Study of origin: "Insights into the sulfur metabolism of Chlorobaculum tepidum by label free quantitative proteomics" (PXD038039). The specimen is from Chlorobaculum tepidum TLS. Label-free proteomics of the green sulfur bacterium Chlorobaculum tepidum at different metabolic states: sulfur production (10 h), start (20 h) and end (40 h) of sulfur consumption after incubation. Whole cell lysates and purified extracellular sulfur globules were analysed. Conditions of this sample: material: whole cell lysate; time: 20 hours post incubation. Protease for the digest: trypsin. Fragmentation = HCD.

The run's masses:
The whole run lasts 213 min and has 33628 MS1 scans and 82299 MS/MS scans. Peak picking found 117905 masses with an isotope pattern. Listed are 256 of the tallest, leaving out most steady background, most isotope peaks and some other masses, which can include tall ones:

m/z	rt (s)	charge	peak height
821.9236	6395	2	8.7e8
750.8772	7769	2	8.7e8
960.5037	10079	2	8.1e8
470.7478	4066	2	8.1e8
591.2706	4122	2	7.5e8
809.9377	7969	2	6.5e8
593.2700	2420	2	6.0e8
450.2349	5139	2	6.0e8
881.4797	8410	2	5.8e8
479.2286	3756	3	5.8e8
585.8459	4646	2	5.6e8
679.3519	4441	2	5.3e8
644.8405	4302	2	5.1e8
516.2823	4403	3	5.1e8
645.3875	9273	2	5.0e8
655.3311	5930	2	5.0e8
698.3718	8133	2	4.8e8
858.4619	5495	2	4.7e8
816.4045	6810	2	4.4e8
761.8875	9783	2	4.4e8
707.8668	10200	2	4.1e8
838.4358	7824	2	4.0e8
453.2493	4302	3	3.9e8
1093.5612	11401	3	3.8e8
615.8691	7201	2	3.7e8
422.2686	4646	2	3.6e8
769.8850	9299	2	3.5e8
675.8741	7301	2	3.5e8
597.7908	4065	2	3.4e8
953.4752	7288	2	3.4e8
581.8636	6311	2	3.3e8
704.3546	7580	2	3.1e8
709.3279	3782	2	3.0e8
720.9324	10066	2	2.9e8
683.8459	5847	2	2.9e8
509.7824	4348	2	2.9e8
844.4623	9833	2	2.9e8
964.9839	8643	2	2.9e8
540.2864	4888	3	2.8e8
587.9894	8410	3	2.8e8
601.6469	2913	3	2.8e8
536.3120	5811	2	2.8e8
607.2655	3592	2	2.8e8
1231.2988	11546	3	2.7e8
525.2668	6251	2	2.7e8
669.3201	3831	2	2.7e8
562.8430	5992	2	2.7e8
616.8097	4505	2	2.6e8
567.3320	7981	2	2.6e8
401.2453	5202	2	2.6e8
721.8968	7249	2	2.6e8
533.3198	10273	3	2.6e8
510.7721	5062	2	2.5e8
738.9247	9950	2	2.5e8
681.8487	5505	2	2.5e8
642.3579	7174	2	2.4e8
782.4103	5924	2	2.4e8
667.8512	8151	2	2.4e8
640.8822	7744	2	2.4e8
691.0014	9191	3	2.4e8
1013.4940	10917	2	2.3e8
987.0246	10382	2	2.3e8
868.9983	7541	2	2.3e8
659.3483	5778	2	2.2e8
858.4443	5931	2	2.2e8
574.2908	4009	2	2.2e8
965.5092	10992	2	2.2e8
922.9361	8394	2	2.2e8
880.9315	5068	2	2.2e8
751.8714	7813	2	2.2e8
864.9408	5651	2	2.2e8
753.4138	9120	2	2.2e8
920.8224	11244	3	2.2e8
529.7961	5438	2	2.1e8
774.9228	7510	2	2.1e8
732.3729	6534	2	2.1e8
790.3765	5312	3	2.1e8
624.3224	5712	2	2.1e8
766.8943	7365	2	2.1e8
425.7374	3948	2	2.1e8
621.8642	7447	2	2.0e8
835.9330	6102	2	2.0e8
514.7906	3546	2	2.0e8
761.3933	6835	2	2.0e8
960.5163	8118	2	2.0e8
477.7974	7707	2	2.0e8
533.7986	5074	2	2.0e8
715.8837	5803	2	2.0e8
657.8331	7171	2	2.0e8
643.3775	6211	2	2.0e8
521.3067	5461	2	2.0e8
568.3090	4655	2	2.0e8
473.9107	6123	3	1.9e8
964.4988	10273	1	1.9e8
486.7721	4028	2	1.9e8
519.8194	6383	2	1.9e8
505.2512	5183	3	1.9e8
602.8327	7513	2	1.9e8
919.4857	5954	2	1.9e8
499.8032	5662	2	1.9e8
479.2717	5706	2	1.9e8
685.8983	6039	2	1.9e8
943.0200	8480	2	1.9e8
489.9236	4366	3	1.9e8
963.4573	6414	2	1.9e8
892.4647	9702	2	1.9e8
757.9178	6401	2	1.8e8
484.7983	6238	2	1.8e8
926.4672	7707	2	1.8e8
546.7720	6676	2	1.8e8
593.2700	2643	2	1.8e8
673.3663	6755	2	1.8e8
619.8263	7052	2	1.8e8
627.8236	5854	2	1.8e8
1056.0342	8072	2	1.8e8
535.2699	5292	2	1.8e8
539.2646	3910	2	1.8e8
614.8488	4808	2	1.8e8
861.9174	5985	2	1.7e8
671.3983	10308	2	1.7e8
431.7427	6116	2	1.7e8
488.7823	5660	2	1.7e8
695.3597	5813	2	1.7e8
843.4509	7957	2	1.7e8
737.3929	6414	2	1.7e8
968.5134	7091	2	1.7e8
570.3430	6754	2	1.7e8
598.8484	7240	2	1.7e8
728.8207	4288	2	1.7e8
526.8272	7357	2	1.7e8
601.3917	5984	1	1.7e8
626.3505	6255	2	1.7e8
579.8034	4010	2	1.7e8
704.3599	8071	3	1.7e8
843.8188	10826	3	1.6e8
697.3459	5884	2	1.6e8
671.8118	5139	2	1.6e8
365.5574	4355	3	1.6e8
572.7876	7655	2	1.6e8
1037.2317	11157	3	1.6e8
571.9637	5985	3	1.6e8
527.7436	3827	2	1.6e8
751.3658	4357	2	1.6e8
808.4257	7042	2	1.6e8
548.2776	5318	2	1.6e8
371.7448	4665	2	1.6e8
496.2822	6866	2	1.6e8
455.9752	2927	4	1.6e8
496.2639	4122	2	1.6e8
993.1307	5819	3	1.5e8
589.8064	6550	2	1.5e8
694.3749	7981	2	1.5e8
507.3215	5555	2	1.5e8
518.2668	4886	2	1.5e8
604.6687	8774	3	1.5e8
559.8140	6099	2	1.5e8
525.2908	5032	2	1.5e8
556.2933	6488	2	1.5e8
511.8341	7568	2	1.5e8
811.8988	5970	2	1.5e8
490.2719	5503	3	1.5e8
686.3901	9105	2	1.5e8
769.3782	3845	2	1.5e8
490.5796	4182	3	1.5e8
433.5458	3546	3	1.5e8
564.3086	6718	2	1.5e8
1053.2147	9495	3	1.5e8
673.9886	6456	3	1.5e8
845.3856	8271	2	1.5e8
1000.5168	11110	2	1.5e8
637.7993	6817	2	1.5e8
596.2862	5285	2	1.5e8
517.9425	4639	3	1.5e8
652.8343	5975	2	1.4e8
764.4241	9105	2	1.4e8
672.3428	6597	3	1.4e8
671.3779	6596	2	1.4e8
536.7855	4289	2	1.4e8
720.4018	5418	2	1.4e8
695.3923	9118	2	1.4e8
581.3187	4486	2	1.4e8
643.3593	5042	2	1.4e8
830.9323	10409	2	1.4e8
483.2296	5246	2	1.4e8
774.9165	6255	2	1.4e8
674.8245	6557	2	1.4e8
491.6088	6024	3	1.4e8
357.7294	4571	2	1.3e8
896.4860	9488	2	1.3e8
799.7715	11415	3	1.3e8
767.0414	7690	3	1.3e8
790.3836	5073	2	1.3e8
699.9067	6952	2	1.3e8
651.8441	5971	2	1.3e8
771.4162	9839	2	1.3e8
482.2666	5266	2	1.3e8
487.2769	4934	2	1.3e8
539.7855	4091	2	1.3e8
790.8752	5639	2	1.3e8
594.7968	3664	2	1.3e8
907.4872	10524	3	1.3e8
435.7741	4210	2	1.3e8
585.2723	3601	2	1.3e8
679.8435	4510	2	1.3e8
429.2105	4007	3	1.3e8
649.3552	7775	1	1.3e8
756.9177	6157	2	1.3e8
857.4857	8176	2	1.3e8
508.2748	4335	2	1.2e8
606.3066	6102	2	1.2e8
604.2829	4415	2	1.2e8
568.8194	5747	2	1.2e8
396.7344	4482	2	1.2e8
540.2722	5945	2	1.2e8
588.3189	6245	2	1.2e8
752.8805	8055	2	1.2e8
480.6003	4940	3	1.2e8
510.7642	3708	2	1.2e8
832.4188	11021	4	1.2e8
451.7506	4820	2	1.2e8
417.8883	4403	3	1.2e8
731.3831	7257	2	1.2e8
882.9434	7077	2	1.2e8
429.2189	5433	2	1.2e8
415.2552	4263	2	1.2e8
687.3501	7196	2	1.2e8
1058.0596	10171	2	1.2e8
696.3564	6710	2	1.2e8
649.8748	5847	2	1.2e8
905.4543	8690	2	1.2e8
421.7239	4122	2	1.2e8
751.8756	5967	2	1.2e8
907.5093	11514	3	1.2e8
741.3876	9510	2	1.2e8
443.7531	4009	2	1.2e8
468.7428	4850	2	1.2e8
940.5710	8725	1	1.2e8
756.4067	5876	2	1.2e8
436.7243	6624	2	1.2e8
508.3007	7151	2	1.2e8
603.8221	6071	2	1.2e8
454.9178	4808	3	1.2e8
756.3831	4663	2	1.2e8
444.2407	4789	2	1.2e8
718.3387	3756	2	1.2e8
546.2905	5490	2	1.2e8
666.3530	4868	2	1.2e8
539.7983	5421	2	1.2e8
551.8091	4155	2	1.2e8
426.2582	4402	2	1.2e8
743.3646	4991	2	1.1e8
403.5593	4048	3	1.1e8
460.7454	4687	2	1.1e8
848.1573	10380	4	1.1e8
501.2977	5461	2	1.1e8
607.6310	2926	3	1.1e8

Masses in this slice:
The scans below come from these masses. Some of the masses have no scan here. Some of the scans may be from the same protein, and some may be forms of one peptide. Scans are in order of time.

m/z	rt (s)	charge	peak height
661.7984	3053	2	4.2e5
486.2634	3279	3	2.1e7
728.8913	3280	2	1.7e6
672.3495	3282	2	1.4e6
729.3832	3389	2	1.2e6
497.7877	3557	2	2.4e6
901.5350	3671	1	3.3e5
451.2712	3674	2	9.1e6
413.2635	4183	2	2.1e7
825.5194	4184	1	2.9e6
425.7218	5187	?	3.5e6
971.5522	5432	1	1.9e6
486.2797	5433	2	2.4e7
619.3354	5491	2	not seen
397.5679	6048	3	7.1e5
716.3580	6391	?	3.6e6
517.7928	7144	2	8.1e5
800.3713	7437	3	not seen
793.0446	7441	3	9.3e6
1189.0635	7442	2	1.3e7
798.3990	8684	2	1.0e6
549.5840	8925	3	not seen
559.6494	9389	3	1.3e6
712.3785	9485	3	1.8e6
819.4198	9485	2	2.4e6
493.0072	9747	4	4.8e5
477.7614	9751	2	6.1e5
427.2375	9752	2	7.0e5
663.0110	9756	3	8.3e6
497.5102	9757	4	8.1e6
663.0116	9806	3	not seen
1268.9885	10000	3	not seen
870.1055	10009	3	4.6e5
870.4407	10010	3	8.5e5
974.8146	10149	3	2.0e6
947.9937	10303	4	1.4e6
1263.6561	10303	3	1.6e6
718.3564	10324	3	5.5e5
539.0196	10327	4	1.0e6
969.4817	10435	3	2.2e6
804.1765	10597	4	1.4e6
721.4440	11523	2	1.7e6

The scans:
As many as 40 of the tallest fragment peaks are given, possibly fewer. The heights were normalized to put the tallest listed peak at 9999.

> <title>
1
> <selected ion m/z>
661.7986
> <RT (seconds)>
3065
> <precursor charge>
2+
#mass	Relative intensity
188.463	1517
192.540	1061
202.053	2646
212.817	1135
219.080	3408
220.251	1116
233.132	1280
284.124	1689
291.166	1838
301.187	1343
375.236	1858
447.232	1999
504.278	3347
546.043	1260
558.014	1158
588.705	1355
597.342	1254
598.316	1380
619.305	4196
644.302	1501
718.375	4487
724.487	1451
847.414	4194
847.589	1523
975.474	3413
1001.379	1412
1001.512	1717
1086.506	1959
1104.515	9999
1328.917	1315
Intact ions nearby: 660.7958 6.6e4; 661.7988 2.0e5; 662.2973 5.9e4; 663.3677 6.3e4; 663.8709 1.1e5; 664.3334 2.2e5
Best hit: AM[Oxidation]EQEVDESIR, probability 0.99
Interpreted peaks:
219.08  b2
284.12  b3-CH4SO
375.24  y3
504.28  y4
619.31  y5
718.38  y6
847.41  y7
975.47  y8
1086.51  y9-H2O
1104.52  y9

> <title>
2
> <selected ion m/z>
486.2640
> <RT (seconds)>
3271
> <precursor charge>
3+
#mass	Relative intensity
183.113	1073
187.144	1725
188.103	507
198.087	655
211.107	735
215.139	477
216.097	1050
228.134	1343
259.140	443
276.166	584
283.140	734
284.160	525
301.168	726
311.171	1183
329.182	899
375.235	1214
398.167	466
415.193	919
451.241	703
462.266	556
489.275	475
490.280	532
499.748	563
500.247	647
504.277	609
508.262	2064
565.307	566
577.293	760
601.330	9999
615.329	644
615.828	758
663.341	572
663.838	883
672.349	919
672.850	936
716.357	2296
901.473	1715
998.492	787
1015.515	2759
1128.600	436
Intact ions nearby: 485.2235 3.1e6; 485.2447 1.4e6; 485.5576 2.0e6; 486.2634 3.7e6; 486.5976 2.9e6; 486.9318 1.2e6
Best hit: INTINGKDPEVTR, probability 0.99
Interpreted peaks:
187.14  int TI-CO
188.10  int NT-CO
198.09  int NT-H2O
211.11  b2-NH3
215.14  int TI
216.10  int NT
228.13  b2
259.14  y2-NH3
276.17  y2
301.17  y5++
311.17  b3-H2O
329.18  b3
375.24  y3
415.19  int NGKD
451.24  y8++
499.75  y9-NH3++
500.25  y9-NH3++ isotope
504.28  y4
508.26  y9++
601.33  y5
615.33  y11++
615.83  y11++ isotope
663.34  y12-H2O++
663.84  y12-NH3++
672.35  y12++
672.85  y12++ isotope
716.36  y6
901.47  y8
998.49  y9-NH3
1015.52  y9
1128.60  y10

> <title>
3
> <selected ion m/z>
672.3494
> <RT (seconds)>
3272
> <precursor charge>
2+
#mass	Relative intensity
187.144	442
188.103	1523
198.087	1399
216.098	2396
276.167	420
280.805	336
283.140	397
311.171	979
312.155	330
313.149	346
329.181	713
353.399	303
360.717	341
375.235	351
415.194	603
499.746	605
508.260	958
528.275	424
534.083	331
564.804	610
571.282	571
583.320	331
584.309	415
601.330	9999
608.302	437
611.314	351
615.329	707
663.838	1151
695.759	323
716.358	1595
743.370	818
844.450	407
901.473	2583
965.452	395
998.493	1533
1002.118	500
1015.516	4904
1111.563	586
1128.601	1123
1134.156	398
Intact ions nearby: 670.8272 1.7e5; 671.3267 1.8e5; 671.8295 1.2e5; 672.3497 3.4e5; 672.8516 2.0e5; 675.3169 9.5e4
Compared with scan 2, the neutral mass is about 113.09 Da lighter. The peaks in common include that scan's y3, y5, y6, y8, y9, y9++, y10 and y11++. Shifted by that mass: scan 2's b3 to 216.10 (b2 here).
Best hit: NTINGKDPEVTR, probability 0.99
Interpreted peaks:
188.10  a2
198.09  b2-H2O
216.10  b2
276.17  y2
311.17  b3-H2O
312.16  b3-NH3
329.18  b3
375.24  y3
415.19  int NGKD
499.75  y9-NH3++
508.26  y9++
564.80  y10++
583.32  y5-H2O
584.31  y5-NH3
601.33  y5
611.31  b6-NH3
615.33  y11++
663.84  prec-NH3++
716.36  y6
743.37  b7
844.45  y7
901.47  y8
998.49  y9-NH3
1015.52  y9
1128.60  y10

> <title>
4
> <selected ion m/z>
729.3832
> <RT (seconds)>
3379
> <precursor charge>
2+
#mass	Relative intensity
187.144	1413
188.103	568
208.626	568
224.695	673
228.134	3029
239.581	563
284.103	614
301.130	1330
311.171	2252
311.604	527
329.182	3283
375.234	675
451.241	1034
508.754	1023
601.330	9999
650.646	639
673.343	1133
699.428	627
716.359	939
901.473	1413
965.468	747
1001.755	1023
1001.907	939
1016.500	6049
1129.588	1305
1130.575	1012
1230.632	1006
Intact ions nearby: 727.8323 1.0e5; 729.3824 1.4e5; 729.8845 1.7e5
Relative to scan 2, the neutral mass is about 0.98 Da heavier. The peaks in common include that scan's b2, b3, y3, y5, y6, y8 and y8++. Shifted by that mass, divided by the ion's charge: scan 2's y9 to 1016.50, y9++ to 508.75, y10 to 1129.59.
Best hit: INTIN[Deamidated]GKDPEVTR, probability 0.99
Interpreted peaks:
228.13  b2
311.17  b3-H2O
329.18  b3
375.23  y3
451.24  y8++
508.75  y9++
601.33  y5
716.36  y6
901.47  y8
1016.50  y9
1129.59  y10
1230.63  y11

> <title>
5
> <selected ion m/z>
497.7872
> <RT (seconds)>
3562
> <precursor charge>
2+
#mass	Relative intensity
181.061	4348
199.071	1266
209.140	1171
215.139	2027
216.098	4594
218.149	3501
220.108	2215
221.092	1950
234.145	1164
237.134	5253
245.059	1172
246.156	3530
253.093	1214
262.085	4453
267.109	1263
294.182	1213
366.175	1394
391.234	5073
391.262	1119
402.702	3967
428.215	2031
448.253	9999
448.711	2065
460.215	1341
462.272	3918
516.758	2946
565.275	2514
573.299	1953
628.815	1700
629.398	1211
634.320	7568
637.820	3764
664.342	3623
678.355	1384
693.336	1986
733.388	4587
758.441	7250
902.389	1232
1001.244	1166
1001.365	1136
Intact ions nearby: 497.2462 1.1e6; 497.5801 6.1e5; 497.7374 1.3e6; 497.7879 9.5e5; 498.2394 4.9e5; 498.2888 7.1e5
Best hit: VHELNAIAK, probability 0.99
Interpreted peaks:
209.14  a2
218.15  y2
237.13  b2
366.18  b3
428.22  int ELNA
448.25  y8++
629.40  y6
664.34  b6
758.44  y7
Looks chimeric with: NM[Oxidation]VGDAPFK/2 at m/z 497.74, with b2 262.09, y2 294.18, y3 391.23, y4 462.27, y6 634.32, y7 733.39

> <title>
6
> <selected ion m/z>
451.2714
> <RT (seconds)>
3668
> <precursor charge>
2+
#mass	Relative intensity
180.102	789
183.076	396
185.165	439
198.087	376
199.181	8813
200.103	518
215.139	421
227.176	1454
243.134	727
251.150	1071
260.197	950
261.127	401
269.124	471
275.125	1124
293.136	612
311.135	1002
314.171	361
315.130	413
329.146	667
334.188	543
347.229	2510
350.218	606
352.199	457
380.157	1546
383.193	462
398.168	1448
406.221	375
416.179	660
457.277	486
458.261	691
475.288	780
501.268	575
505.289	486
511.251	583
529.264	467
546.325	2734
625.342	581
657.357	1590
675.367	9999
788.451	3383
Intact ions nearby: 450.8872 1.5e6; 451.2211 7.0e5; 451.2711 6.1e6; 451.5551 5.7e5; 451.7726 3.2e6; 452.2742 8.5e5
Best hit: IIEAQSLK, probability 0.99
Interpreted peaks:
199.18  a2
200.10  int AQ
215.14  int IE-CO
227.18  b2
243.13  int IE
260.20  y2
311.14  int EAQ-H2O
314.17  int IEA
329.15  int EAQ
347.23  y3
416.18  int EAQS
457.28  y4-H2O
458.26  y4-NH3
475.29  y4
546.33  y5
657.36  y6-H2O
675.37  y6
788.45  y7

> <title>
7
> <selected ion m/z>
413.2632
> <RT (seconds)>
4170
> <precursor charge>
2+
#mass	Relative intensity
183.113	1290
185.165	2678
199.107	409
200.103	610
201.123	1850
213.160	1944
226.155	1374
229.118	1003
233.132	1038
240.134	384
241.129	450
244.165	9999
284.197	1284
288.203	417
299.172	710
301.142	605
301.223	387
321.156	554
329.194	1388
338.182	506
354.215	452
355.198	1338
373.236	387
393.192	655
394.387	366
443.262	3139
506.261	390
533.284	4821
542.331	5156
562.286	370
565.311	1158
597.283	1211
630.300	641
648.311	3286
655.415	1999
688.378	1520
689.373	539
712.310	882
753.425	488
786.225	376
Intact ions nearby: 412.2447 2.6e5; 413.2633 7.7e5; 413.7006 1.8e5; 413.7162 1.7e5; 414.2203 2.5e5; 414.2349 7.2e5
Best hit: GLIVAQPK, probability 0.99
Interpreted peaks:
226.16  y2-H2O
244.17  y2
284.20  b3
299.17  int VAQ
354.22  y3-H2O
355.20  y3-NH3
443.26  y4
542.33  y5
655.42  y6

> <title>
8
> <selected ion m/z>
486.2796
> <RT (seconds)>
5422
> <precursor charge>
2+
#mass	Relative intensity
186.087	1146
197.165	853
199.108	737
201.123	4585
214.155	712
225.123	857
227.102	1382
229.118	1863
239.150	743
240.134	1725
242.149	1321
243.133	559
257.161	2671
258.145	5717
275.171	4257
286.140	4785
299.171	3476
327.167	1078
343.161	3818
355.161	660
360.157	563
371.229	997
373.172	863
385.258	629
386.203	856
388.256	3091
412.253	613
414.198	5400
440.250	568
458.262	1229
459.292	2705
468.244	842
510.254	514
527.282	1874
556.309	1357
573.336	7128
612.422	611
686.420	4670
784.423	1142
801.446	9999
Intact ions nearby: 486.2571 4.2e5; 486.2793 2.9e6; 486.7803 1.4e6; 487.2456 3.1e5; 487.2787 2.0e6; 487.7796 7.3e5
Best hit: GLDINALQK, probability 0.99
Interpreted peaks:
186.09  int NA
201.12  int LD-CO
214.16  int LQ-CO
229.12  int LD
242.15  int LQ
257.16  y2-H2O
258.15  a3
275.17  y2
286.14  b3
299.17  int INA
343.16  int DIN
371.23  y3-NH3
388.26  y3
412.25  int INAL
414.20  int DINA
459.29  y4
556.31  y5-NH3
573.34  y5
686.42  y6
784.42  y7-NH3
801.45  y7

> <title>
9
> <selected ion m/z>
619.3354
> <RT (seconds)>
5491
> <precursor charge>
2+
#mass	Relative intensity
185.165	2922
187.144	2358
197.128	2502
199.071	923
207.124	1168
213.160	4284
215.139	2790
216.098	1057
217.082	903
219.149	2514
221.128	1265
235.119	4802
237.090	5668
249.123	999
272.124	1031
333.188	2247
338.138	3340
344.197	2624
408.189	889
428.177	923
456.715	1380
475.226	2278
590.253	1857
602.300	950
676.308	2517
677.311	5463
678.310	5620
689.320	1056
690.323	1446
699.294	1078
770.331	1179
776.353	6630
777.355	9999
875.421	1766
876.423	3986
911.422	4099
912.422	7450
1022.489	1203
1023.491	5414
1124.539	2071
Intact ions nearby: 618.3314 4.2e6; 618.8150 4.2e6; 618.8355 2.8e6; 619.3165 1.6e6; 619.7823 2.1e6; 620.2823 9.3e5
Best hit: ELYIDELSKK, probability 0.25
Interpreted peaks:
215.14  a2
876.42  b7
Looks chimeric with: ITFVSVDENGR/2 at m/z 618.82, with y4 475.23, y5 590.25, y6 689.32, y7 776.35, y8 875.42, y9 1022.49

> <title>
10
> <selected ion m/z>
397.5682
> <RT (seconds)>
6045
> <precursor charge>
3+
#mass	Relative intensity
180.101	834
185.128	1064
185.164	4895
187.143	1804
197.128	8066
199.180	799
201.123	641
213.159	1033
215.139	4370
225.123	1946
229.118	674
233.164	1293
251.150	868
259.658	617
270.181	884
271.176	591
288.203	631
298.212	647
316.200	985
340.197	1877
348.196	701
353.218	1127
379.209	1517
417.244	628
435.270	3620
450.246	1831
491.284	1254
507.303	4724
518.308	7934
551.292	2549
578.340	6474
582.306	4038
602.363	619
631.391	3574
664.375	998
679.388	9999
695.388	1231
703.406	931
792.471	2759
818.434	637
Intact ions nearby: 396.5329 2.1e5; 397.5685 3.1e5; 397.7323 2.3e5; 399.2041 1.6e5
Best hit: ELGVITAGFRK, probability 0.90
Interpreted peaks:
215.14  a2
225.12  b2-H2O
270.18  int LGV
340.20  y6++
507.30  y4
578.34  y5
679.39  y6
792.47  y7

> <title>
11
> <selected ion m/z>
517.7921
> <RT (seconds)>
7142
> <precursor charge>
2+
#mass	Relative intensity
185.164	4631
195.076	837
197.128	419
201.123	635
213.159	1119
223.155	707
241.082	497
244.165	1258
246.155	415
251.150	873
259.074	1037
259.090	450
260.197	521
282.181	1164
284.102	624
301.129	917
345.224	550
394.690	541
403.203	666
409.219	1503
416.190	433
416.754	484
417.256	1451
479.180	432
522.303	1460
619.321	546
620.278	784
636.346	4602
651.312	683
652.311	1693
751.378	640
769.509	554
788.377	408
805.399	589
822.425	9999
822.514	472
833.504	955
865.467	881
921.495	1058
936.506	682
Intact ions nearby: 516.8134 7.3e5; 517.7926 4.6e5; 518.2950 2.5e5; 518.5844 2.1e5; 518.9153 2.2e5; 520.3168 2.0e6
Best hit: LVWNIYAR, probability 0.99
Interpreted peaks:
185.16  a2
213.16  b2
246.16  y2
301.13  int WN
403.20  y6-NH3++
409.22  y3
522.30  y4
619.32  y5-NH3
636.35  y5
805.40  y6-NH3
822.43  y6
921.50  y7

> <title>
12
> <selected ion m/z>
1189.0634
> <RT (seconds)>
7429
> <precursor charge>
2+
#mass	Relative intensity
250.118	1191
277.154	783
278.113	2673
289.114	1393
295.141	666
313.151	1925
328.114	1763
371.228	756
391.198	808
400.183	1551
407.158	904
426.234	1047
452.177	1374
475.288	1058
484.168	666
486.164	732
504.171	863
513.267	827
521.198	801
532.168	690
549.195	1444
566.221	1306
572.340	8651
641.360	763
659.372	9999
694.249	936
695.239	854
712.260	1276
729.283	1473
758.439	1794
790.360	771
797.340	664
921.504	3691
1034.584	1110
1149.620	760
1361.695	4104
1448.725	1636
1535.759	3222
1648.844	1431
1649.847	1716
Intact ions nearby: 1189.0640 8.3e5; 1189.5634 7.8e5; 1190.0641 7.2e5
Best hit: SSNYNYLSSPDDIYVSPSQIK, probability 0.99
Interpreted peaks:
250.12  int NY-CO
277.15  int YL
278.11  int NY
289.11  b3
295.14  int PSQ-H2O
313.15  int PSQ
328.11  int PDD
371.23  y3-NH3
391.20  int NYL
400.18  int SPSQ
426.23  int PSQI
452.18  b4
475.29  y4
549.20  b5-NH3
566.22  b5
572.34  y5
641.36  y6-H2O
659.37  y6
712.26  b6-NH3
729.28  b6
758.44  y7
921.50  y8
1034.58  y9
1149.62  y10
1361.70  y12
1448.73  y13
1535.76  y14
1648.84  y15
1649.85  y15 isotope

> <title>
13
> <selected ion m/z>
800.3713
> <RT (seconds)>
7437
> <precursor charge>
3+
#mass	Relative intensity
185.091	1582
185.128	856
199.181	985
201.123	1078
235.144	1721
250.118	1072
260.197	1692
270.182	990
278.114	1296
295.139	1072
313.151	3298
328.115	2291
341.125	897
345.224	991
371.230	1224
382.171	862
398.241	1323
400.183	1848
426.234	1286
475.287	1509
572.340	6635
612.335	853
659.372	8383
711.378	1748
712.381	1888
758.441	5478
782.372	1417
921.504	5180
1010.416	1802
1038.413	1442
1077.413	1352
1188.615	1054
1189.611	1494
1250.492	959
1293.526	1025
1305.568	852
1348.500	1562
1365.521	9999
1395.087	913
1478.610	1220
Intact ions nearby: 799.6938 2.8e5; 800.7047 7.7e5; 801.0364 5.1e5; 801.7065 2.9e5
Best hit: SSNYNYLSSPDDIYVSPSQIK and a sodium ion in place of a proton (+21.982 Da), position not fixed by the fragments, probability 0.40
Interpreted peaks:
185.09  int SP
201.12  int LS
250.12  int NY-CO
260.20  y2
278.11  int NY
295.14  int PSQ-H2O
313.15  int PSQ
371.23  y3-NH3
400.18  int SPSQ
426.23  int PSQI
475.29  y4
572.34  y5
659.37  y6
758.44  y7
921.50  y8
1250.49  b11
1348.50  b12-NH3
1365.52  b12
1478.61  b13

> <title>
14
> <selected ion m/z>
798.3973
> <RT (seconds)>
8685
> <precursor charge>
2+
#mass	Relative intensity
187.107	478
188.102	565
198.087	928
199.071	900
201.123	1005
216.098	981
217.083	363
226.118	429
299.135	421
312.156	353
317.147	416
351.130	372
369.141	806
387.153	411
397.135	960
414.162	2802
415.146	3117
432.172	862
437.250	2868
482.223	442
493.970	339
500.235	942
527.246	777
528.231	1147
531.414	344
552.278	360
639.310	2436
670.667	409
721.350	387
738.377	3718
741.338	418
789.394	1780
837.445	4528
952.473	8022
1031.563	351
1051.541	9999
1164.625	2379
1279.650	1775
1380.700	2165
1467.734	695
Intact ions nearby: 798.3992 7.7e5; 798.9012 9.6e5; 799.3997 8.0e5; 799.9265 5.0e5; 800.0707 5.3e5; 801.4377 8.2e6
Best hit: QSTDIVDVVSDYVR, probability 0.99
Interpreted peaks:
187.11  int VS
188.10  a2
198.09  b2-H2O
199.07  b2-NH3
216.10  b2
217.08  int TD
299.14  b3-H2O
317.15  b3
414.16  b4-H2O
415.15  b4-NH3
432.17  b4
437.25  y3
527.25  b5-H2O
528.23  b5-NH3
552.28  y4
639.31  y5
721.35  y6-NH3
738.38  y6
741.34  b7-H2O
789.39  prec-H2O++
837.45  y7
952.47  y8
1051.54  y9
1164.63  y10
1279.65  y11
1380.70  y12
1467.73  y13

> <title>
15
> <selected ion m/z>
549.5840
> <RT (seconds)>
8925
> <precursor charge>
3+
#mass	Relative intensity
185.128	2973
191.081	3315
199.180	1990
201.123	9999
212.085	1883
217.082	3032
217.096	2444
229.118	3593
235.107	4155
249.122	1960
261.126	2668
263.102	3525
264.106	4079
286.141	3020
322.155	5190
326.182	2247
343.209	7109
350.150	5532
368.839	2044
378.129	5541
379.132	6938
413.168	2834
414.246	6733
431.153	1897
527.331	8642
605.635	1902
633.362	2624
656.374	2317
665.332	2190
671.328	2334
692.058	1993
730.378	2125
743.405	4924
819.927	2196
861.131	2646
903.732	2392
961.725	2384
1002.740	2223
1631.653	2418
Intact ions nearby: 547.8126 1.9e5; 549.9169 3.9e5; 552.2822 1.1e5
Best hit: YWEDYFSELAPAR, probability 0.90
Interpreted peaks:
322.16  a2
326.18  y3-NH3
343.21  y3
350.15  b2
414.25  y4
527.33  y5
656.37  y6
743.41  y7

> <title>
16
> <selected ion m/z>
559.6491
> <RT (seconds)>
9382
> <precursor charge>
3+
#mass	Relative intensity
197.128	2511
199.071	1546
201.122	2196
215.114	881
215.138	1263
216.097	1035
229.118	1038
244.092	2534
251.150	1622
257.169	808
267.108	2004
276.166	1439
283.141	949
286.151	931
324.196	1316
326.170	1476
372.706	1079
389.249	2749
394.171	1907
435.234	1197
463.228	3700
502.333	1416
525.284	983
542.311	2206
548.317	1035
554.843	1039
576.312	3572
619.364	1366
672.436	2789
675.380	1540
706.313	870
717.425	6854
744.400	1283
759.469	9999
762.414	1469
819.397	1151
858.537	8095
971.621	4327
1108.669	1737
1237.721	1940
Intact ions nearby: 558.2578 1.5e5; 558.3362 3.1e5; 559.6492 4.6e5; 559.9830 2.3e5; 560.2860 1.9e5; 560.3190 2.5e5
Best hit: DGAPVEHLVSLGLLTR, probability 0.99
Interpreted peaks:
197.13  int PV
201.12  int SL
215.14  int LT
216.10  a3
229.12  int VE
244.09  b3
251.15  int HL
267.11  int EH
276.17  y2
326.17  int PVE
389.25  y3
463.23  int PVEH
502.33  y4
554.84  y10++
576.31  int PVEHL
619.36  y11++
672.44  y6
675.38  int PVEHLV
706.31  b7
717.43  y13++
759.47  y7
819.40  b8
858.54  y8
971.62  y9
1108.67  y10
1237.72  y11

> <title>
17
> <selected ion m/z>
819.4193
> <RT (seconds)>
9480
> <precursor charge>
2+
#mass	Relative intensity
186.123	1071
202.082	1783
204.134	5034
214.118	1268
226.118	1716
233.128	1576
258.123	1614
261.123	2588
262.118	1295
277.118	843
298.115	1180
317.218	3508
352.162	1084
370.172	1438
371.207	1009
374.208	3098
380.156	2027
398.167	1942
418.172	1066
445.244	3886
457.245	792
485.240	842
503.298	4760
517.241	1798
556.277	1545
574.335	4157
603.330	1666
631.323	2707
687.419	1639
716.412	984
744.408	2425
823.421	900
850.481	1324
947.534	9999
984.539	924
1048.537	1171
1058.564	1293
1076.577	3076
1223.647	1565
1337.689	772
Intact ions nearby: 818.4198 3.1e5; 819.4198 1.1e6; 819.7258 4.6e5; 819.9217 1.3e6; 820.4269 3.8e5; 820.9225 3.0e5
Best hit: VGGSNFEPYIAWLGK, probability 0.99
Interpreted peaks:
186.12  a3
202.08  int SN
204.13  y2
214.12  b3
233.13  int PY-CO
258.12  int AW
261.12  int PY
262.12  int NF
277.12  int FE
317.22  y3
371.21  int IAW
374.21  int PYI
398.17  b5-NH3
445.24  int PYIA
503.30  y4
574.34  y5
631.32  int PYIAW
687.42  y6
744.41  int PYIAWL
850.48  y7
947.53  y8
1058.56  y9-H2O
1076.58  y9
1223.65  y10
1337.69  y11

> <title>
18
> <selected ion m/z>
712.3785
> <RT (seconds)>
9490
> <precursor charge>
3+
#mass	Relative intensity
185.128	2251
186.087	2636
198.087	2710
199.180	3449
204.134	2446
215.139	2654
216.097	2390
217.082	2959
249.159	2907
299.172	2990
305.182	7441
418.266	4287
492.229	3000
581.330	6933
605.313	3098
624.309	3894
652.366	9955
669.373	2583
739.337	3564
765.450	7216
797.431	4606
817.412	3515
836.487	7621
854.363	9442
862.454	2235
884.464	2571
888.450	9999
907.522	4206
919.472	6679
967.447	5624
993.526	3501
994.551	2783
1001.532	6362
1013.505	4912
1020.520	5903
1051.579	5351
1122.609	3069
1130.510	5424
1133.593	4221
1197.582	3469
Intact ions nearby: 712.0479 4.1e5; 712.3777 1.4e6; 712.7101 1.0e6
Best hit: LFHGTLQSEAGSAALAYLTGK, probability 0.99
Interpreted peaks:
185.13  int AL
198.09  int QS-H2O
204.13  y2
215.14  int TL
216.10  int QS
217.08  int SE
305.18  y3
418.27  y4
581.33  y5
652.37  y6
669.37  b6
765.45  y7
797.43  b7
836.49  y8
884.46  b8
907.52  y9
994.55  y10
1013.51  b9
1051.58  y11
1122.61  y12
Looks chimeric with: KAM[Oxidation]LEDIAILTGGTVISEEK/3 at m/z 712.05, with y4 492.23, y5 605.31, b7 817.41, y8 862.45, b8 888.45, y9 919.47, b9 1001.53, y10 1020.52

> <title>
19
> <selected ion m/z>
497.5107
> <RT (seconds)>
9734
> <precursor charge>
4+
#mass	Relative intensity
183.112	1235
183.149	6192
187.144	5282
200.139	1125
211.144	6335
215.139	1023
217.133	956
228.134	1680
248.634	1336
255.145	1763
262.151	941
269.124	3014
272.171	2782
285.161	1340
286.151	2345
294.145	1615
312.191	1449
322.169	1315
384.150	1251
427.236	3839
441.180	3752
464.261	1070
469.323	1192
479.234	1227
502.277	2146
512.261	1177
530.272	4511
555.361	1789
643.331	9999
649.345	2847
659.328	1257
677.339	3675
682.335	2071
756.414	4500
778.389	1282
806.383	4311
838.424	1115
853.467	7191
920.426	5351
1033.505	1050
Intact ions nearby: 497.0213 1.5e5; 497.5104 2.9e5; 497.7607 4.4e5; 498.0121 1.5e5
Best hit: ERPFFENLTPLFPHSR, probability 0.99
Interpreted peaks:
183.15  int PL-CO
187.14  int LT-CO
200.14  int NL-CO
211.14  int PL
215.14  int LT
228.13  int NL
248.63  y4++
262.15  y2
269.12  b2-NH3
285.16  y7+++
286.15  b2
312.19  int LTP
322.17  y5++
427.24  y7++
479.23  y4-NH3
502.28  a4
512.26  b4-H2O
530.27  b4
643.33  y5
649.35  a5
659.33  b5-H2O
677.34  b5
756.41  y6
778.39  a6
806.38  b6
853.47  y7
920.43  b7
1033.51  b8

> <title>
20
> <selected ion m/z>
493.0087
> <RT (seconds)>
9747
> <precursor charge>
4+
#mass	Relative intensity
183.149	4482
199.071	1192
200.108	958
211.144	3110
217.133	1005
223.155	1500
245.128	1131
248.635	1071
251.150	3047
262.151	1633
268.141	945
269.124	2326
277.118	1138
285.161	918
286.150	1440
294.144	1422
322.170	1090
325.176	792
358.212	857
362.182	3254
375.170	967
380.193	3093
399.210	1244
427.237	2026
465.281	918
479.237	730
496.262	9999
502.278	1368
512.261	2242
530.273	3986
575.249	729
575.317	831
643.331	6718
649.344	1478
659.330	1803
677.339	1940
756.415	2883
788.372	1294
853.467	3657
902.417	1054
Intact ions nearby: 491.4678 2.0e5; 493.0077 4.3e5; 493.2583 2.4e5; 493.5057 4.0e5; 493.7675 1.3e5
Best hit: none found

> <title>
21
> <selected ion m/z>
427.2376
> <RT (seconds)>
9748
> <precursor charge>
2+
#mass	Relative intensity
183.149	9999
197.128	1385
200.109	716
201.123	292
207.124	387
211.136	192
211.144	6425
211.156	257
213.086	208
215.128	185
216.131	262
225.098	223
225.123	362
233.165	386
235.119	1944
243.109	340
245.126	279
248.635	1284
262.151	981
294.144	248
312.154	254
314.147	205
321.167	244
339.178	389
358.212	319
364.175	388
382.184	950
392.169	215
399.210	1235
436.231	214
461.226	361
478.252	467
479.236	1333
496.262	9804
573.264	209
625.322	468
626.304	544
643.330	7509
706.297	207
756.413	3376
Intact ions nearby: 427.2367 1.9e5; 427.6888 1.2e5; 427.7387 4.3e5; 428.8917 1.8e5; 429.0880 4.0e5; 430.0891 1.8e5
Relative to scan 19, the neutral mass is about 1133.55 Da lighter. Recurring here: scan 19's y2, y4++, y5 and y6.
Best hit: PLFPHSR, probability 0.99
Interpreted peaks:
183.15  a2
207.12  int PH-CO
211.14  b2
225.10  int HS
235.12  int PH
245.13  y2-NH3
248.64  y4++
262.15  y2
358.21  b3
382.18  y3-NH3
399.21  y3
478.25  y4-H2O
479.24  y4-NH3
496.26  y4
625.32  y5-H2O
626.30  y5-NH3
643.33  y5
756.41  y6

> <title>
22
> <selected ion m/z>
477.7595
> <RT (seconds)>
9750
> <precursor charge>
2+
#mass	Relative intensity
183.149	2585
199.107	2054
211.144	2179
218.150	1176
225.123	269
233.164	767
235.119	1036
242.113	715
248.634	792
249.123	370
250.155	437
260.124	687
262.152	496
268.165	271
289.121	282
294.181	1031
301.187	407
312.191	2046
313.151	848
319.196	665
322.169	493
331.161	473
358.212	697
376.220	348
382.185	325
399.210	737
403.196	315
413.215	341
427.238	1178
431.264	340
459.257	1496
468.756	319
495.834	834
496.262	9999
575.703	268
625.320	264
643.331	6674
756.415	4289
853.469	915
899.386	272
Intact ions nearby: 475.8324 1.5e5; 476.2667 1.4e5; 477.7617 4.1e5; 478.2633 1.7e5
Relative to scan 21, the neutral mass is about 101.04 Da heavier. The two peak together, so the shorter may have broken off the longer in the ion source. The peaks in common include that scan's y2, y3, y4, y4++, y5 and y6. Shifted by that mass: scan 21's b2 to 312.19 (b3 here), b3 to 459.26 (b4 here).
Best hit: TPLFPHSR, probability 0.99
Interpreted peaks:
183.15  int PL-CO
199.11  b2
211.14  int PL
235.12  int PH
248.63  y4++
262.15  y2
294.18  b3-H2O
312.19  b3
322.17  y5++
358.21  int PLF
382.19  y3-NH3
399.21  y3
427.24  y7++
431.26  a4
459.26  b4
468.76  prec-H2O++
496.26  y4
625.32  y5-H2O
643.33  y5
756.42  y6
853.47  y7

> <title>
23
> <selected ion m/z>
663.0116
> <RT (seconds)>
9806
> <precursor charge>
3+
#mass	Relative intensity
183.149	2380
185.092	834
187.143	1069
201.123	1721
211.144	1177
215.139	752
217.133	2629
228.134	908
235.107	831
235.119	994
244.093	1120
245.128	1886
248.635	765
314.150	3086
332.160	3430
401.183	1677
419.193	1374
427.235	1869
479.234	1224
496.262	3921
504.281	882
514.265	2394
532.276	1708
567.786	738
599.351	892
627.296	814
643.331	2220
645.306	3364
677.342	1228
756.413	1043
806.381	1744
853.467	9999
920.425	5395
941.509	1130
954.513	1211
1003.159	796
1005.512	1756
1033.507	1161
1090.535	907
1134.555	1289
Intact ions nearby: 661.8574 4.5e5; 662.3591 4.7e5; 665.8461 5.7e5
The same neutral mass as scan 19, in a different charge state. Recurring here: that scan's b6, b7, b8, y4++, y5, y6, y7 and y7++.
Best hit: ERPFFENLTPLFPHSR, probability 0.99
Interpreted peaks:
183.15  int PL-CO
187.14  int LT-CO
211.14  int PL
215.14  int LT
217.13  int PF-CO
228.13  int NL
235.12  int PH
244.09  int EN
245.13  int PF
248.64  y4++
427.24  y7++
479.23  y4-NH3
496.26  y4
567.79  b9++
643.33  y5
677.34  b5
756.41  y6
806.38  b6
853.47  y7
920.43  b7
954.51  y8
1005.51  a8
1033.51  b8
1134.56  b9

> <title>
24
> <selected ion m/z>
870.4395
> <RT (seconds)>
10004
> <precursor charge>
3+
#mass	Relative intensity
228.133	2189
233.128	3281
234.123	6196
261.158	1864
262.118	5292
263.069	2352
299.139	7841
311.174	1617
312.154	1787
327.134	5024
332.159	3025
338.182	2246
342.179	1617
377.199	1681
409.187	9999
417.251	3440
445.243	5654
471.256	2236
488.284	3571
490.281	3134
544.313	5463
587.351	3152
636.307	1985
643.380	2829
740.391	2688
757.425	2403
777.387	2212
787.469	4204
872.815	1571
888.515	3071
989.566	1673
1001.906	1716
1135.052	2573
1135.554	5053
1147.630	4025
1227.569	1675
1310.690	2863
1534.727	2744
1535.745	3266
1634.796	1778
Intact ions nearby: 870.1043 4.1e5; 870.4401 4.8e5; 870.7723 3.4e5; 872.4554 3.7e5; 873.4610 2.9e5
Best hit: NFFIGAFAQNTSYGTTTSLVNNIK picked at isotope +1, probability 0.85
Interpreted peaks:
234.12  a2
262.12  b2
342.18  int NNI
409.19  b3
471.26  y4-NH3
488.28  y4
587.35  y5
787.47  y7
888.52  y8
989.57  y9
1147.63  y11
1310.69  y12

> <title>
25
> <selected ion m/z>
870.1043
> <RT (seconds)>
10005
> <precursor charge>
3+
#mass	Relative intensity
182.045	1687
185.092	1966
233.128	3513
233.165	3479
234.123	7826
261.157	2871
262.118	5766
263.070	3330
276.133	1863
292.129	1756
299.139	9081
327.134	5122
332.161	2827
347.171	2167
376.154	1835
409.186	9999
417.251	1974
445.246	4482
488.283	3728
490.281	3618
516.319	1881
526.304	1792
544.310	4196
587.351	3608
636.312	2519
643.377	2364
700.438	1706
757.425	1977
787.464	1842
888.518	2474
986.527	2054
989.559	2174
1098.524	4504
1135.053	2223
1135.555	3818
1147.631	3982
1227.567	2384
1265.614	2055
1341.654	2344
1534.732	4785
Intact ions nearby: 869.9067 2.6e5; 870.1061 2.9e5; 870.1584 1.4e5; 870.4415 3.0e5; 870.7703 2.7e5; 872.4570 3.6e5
Best hit: NFFIGAFAQNTSYGTTTSLVNNIK, probability 0.90
Interpreted peaks:
234.12  a2
262.12  b2
276.13  int GAF
347.17  int FAQ
409.19  b3
488.28  y4
587.35  y5
700.44  y6
787.46  y7
888.52  y8
989.56  y9
1147.63  y11

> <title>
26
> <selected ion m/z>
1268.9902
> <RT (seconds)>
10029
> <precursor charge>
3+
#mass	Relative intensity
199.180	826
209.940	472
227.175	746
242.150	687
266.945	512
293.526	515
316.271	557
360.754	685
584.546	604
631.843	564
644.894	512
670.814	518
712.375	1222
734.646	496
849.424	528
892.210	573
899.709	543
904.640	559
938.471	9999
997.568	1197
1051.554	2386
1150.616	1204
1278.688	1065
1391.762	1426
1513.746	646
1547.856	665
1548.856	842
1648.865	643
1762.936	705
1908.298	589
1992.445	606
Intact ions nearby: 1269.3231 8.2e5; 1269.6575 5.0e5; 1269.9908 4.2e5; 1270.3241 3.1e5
Best hit: IIEAQSLKNPDSESGQVM[Oxidation]VNTGVLQVIPEGYGFLR, probability 0.90
Interpreted peaks:
199.18  a2
227.18  b2
242.15  int LQ
712.38  y6
849.42  b16++
938.47  y8
997.57  b9
1051.55  y9
1150.62  y10
1278.69  y11
1391.76  y12
1547.86  y14
1548.86  y14 isotope
1762.94  y16

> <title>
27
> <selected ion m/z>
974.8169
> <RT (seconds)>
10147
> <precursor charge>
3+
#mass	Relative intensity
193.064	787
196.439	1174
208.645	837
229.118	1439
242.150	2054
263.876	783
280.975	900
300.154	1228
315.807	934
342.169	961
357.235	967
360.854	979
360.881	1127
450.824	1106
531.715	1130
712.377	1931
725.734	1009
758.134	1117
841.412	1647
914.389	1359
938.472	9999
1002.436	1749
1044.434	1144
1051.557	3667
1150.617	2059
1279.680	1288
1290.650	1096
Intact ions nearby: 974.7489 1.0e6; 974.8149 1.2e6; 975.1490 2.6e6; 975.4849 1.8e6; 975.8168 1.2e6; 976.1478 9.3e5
Against scan 26, the neutral mass is about 882.52 Da lighter. Recurring here: that scan's y6, y8, y9 and y10.
Best hit: NPDSESGQVM[Oxidation]VNTGVLQVIPEGYGFLR, probability 0.60
Interpreted peaks:
242.15  int LQ
712.38  y6
841.41  y7
914.39  b9
938.47  y8
1051.56  y9
1150.62  y10

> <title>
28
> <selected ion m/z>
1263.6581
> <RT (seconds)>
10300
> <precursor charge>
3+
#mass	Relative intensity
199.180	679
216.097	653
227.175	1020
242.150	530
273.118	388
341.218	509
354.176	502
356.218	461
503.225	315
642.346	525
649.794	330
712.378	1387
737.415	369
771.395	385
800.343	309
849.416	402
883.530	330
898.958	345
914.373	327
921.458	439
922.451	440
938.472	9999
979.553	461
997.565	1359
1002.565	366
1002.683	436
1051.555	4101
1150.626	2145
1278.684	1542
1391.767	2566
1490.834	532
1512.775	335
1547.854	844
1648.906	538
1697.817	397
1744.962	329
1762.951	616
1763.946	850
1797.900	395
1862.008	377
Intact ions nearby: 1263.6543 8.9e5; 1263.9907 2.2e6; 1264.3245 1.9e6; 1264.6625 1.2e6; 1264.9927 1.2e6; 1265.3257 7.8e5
Compared with scan 26, this peptide measures about 16.00 Da lighter. Recurring here: scan 26's y6, y8, y9, y10, y11, y12, y14 and y16.
Best hit: IIEAQSLKNPDSESGQVMVNTGVLQVIPEGYGFLR, probability 0.99
Interpreted peaks:
199.18  a2
216.10  int QS
227.18  b2
242.15  int LQ
273.12  int SGQ
341.22  int VLQ
356.22  b3
642.35  b6
712.38  y6
737.42  b7-H2O
849.42  b16++
883.53  b8
898.96  b17++
938.47  y8
979.55  b9-H2O
997.57  b9
1051.56  y9
1150.63  y10
1278.68  y11
1391.77  y12
1490.83  y13
1547.85  y14
1648.91  y15
1697.82  b16
1762.95  y16
1763.95  y16 isotope
1862.01  y17

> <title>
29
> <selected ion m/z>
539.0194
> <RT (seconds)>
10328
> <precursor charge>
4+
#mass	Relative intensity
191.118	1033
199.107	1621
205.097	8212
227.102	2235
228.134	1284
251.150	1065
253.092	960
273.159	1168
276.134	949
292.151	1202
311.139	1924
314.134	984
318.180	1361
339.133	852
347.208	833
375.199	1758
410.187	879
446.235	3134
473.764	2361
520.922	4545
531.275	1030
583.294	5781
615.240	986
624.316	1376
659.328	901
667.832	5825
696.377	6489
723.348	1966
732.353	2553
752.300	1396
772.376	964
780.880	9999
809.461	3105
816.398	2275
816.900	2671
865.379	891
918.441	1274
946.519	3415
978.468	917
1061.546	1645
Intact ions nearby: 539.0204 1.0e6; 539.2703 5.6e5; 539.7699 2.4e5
Best hit: FGLGFAPESWDHLLHAAER, probability 0.99
Interpreted peaks:
199.11  int PE-CO
205.10  b2
227.10  int PE
228.13  int GLG
251.15  int HL
253.09  int DH
276.13  int GFA
292.15  y5++
314.13  int PES
318.18  b3
347.21  a4
375.20  b4
446.24  y4
473.76  y8++
520.92  y13+++
531.28  y9++
583.29  y5
615.24  int PESWD
624.32  y10++
667.83  y11++
696.38  y6
723.35  y12-H2O++
732.35  y12++
752.30  int PESWDH
780.88  y13++
809.46  y7
816.40  y14++
816.90  y14++ isotope
918.44  y16++
946.52  y8
1061.55  y9

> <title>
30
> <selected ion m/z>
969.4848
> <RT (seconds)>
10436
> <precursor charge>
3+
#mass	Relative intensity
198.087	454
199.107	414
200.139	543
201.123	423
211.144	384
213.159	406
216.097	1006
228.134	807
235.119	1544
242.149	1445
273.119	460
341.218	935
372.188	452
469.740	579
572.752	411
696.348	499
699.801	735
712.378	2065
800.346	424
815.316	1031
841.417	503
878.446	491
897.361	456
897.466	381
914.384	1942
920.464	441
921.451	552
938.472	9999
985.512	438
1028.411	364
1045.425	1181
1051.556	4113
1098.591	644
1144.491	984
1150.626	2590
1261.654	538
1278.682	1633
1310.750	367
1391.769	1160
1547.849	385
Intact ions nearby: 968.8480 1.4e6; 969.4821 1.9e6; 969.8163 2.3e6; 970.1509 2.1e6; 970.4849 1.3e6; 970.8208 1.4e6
Compared with scan 28, the neutral mass is about 882.52 Da lighter. Shared peaks include scan 28's y6, y8, y9, y10, y11, y12 and y14. Moved by the same mass: scan 28's b16 to 815.32 (b8 here).
Best hit: NPDSESGQVMVNTGVLQVIPEGYGFLR, probability 0.90
Interpreted peaks:
198.09  int NT-H2O
200.14  int QV-CO
211.14  int IP
213.16  int VL
216.10  int NT
228.13  int QV
242.15  int LQ
273.12  int SGQ
341.22  int VLQ
372.19  int SGQV
469.74  y8++
712.38  y6
815.32  b8
841.42  y7
897.36  b9-NH3
914.38  b9
920.46  y8-H2O
921.45  y8-NH3
938.47  y8
1045.43  b10
1051.56  y9
1144.49  b11
1150.63  y10
1261.65  y11-NH3
1278.68  y11
1391.77  y12
1547.85  y14

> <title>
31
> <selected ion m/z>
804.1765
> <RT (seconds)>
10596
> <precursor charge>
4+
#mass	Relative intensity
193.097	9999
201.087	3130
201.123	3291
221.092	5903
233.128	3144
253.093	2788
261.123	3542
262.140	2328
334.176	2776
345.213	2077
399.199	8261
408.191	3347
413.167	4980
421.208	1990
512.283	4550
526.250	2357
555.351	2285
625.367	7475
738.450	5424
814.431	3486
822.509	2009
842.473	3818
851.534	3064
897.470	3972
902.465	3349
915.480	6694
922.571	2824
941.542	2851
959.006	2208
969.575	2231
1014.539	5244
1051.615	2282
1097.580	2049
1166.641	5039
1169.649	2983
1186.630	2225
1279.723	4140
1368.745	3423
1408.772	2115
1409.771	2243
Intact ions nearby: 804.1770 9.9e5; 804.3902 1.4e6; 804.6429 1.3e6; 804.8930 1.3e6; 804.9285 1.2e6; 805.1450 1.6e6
Best hit: KAGIESLDTVTAPTSSSSLAQDIVSHLASSIK, probability 0.90
Interpreted peaks:
814.43  b8
842.47  y8
897.47  b9-H2O
915.48  b9
941.54  y9
959.01  b20++
1014.54  b10
1097.58  b11-H2O
1169.65  y11
1186.63  b12
1368.75  y13

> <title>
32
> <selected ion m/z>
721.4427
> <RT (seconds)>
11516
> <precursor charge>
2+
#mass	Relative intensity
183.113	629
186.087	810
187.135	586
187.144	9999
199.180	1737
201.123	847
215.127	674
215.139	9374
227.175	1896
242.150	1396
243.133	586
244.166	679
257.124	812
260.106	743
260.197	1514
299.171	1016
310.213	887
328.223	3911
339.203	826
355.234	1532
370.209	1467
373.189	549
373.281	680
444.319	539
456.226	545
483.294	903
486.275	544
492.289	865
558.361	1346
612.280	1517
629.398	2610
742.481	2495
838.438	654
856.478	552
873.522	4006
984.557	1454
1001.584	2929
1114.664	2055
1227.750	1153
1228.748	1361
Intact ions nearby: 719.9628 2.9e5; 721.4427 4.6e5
Best hit: TILLQMIANAIIK, probability 0.99
Interpreted peaks:
186.09  int AN
187.14  a2
199.18  int IL-CO
215.14  b2
227.18  int IL
242.15  int LQ
257.12  int ANA
260.11  int QM
260.20  y2
299.17  int IAN
310.21  b3-H2O
328.22  b3
355.23  int LLQ
370.21  int IANA
373.19  int LQM
373.28  y3
444.32  y4
486.28  int LLQM
558.36  y5
629.40  y6
742.48  y7
873.52  y8
984.56  y9-NH3
1001.58  y9
1114.66  y10
1227.75  y11
1228.75  y11 isotope

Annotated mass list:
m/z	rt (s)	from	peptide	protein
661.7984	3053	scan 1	AM[Oxidation]EQEVDESIR	dnaG
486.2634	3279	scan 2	INTINGKDPEVTR	rho
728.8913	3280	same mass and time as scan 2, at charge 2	INTINGKDPEVTR	rho
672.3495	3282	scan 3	NTINGKDPEVTR	rho
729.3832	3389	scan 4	INTIN[Deamidated]GKDPEVTR	rho
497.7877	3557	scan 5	VHELNAIAK	rho
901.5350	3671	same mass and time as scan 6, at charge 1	IIEAQSLK	rho
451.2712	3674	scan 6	IIEAQSLK	rho
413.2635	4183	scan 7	GLIVAQPK	rho
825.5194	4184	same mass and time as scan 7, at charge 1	GLIVAQPK	rho
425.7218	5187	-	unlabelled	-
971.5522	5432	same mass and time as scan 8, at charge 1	GLDINALQK	rho
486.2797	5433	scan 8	GLDINALQK	rho
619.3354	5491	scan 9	ELYIDELSKK (only a guess)	dnaG, if the peptide is right
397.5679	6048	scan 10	ELGVITAGFRK	rho
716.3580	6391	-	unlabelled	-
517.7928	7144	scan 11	LVWNIYAR	Uncharacterized protein (Q8KFD0)
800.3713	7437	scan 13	SSNYNYLSSPDDIYVSPSQIK with a sodium ion in place of a proton (+21.982 Da) (unlocalised) (only a guess)	rho, if the peptide is right
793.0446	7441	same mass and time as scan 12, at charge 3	SSNYNYLSSPDDIYVSPSQIK	rho
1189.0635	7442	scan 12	SSNYNYLSSPDDIYVSPSQIK	rho
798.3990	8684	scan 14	QSTDIVDVVSDYVR	dnaG
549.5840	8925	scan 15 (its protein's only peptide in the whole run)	YWEDYFSELAPAR	Transcriptional regulator, MerR family (Q8KCC3) (rests on one peptide)
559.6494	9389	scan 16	DGAPVEHLVSLGLLTR	dnaG
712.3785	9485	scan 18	LFHGTLQSEAGSAALAYLTGK	dnaG
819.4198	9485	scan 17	VGGSNFEPYIAWLGK	Uncharacterized protein (Q8KFD0)
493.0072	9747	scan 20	unlabelled	-
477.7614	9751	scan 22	TPLFPHSR	rho
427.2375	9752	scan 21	PLFPHSR	rho
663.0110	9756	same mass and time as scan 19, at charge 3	ERPFFENLTPLFPHSR	rho
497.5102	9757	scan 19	ERPFFENLTPLFPHSR	rho
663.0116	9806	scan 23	ERPFFENLTPLFPHSR	rho
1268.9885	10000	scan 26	IIEAQSLKNPDSESGQVM[Oxidation]VNTGVLQVIPEGYGFLR	rho
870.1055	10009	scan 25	NFFIGAFAQNTSYGTTTSLVNNIK	Uncharacterized protein (Q8KFD0)
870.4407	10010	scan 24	NFFIGAFAQNTSYGTTTSLVNNIK picked at isotope +1	Uncharacterized protein (Q8KFD0)
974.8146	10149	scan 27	NPDSESGQVM[Oxidation]VNTGVLQVIPEGYGFLR (uncertain)	rho, if the peptide is right
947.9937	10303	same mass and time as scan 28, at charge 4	IIEAQSLKNPDSESGQVMVNTGVLQVIPEGYGFLR	rho
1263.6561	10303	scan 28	IIEAQSLKNPDSESGQVMVNTGVLQVIPEGYGFLR	rho
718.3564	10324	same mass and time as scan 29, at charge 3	FGLGFAPESWDHLLHAAER	dnaG
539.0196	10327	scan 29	FGLGFAPESWDHLLHAAER	dnaG
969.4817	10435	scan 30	NPDSESGQVMVNTGVLQVIPEGYGFLR	rho
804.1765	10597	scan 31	KAGIESLDTVTAPTSSSSLAQDIVSHLASSIK	Uncharacterized protein (Q8KFD0)
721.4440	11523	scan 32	TILLQMIANAIIK	rho

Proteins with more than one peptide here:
- Scans 1, 14, 16, 18 and 29: 5 peptides of DNA primase (dnaG, Q8KC38). These scans cover residues 7-20, 117-137, 148-182 and 610-620 of its 625 residues. Scan 9 may belong here too.
- Scans 2, 3, 4, 5, 6, 7, 8, 10, 12, 19, 21, 22, 23, 26, 28, 30 and 32: 14 peptides of Transcription termination factor Rho (rho, Q8KFQ8). These scans cover residues 9-17, 20-39, 46-101, 130-158, 185-192 and 196-208 of its 429 residues. Scans 13 and 27 may belong here too.
- Scans 11, 17, 24, 25 and 31: 4 peptides of Uncharacterized protein (CT0397, Q8KFD0). These scans cover residues 103-117, 160-191 and 321-352 of its 361 residues.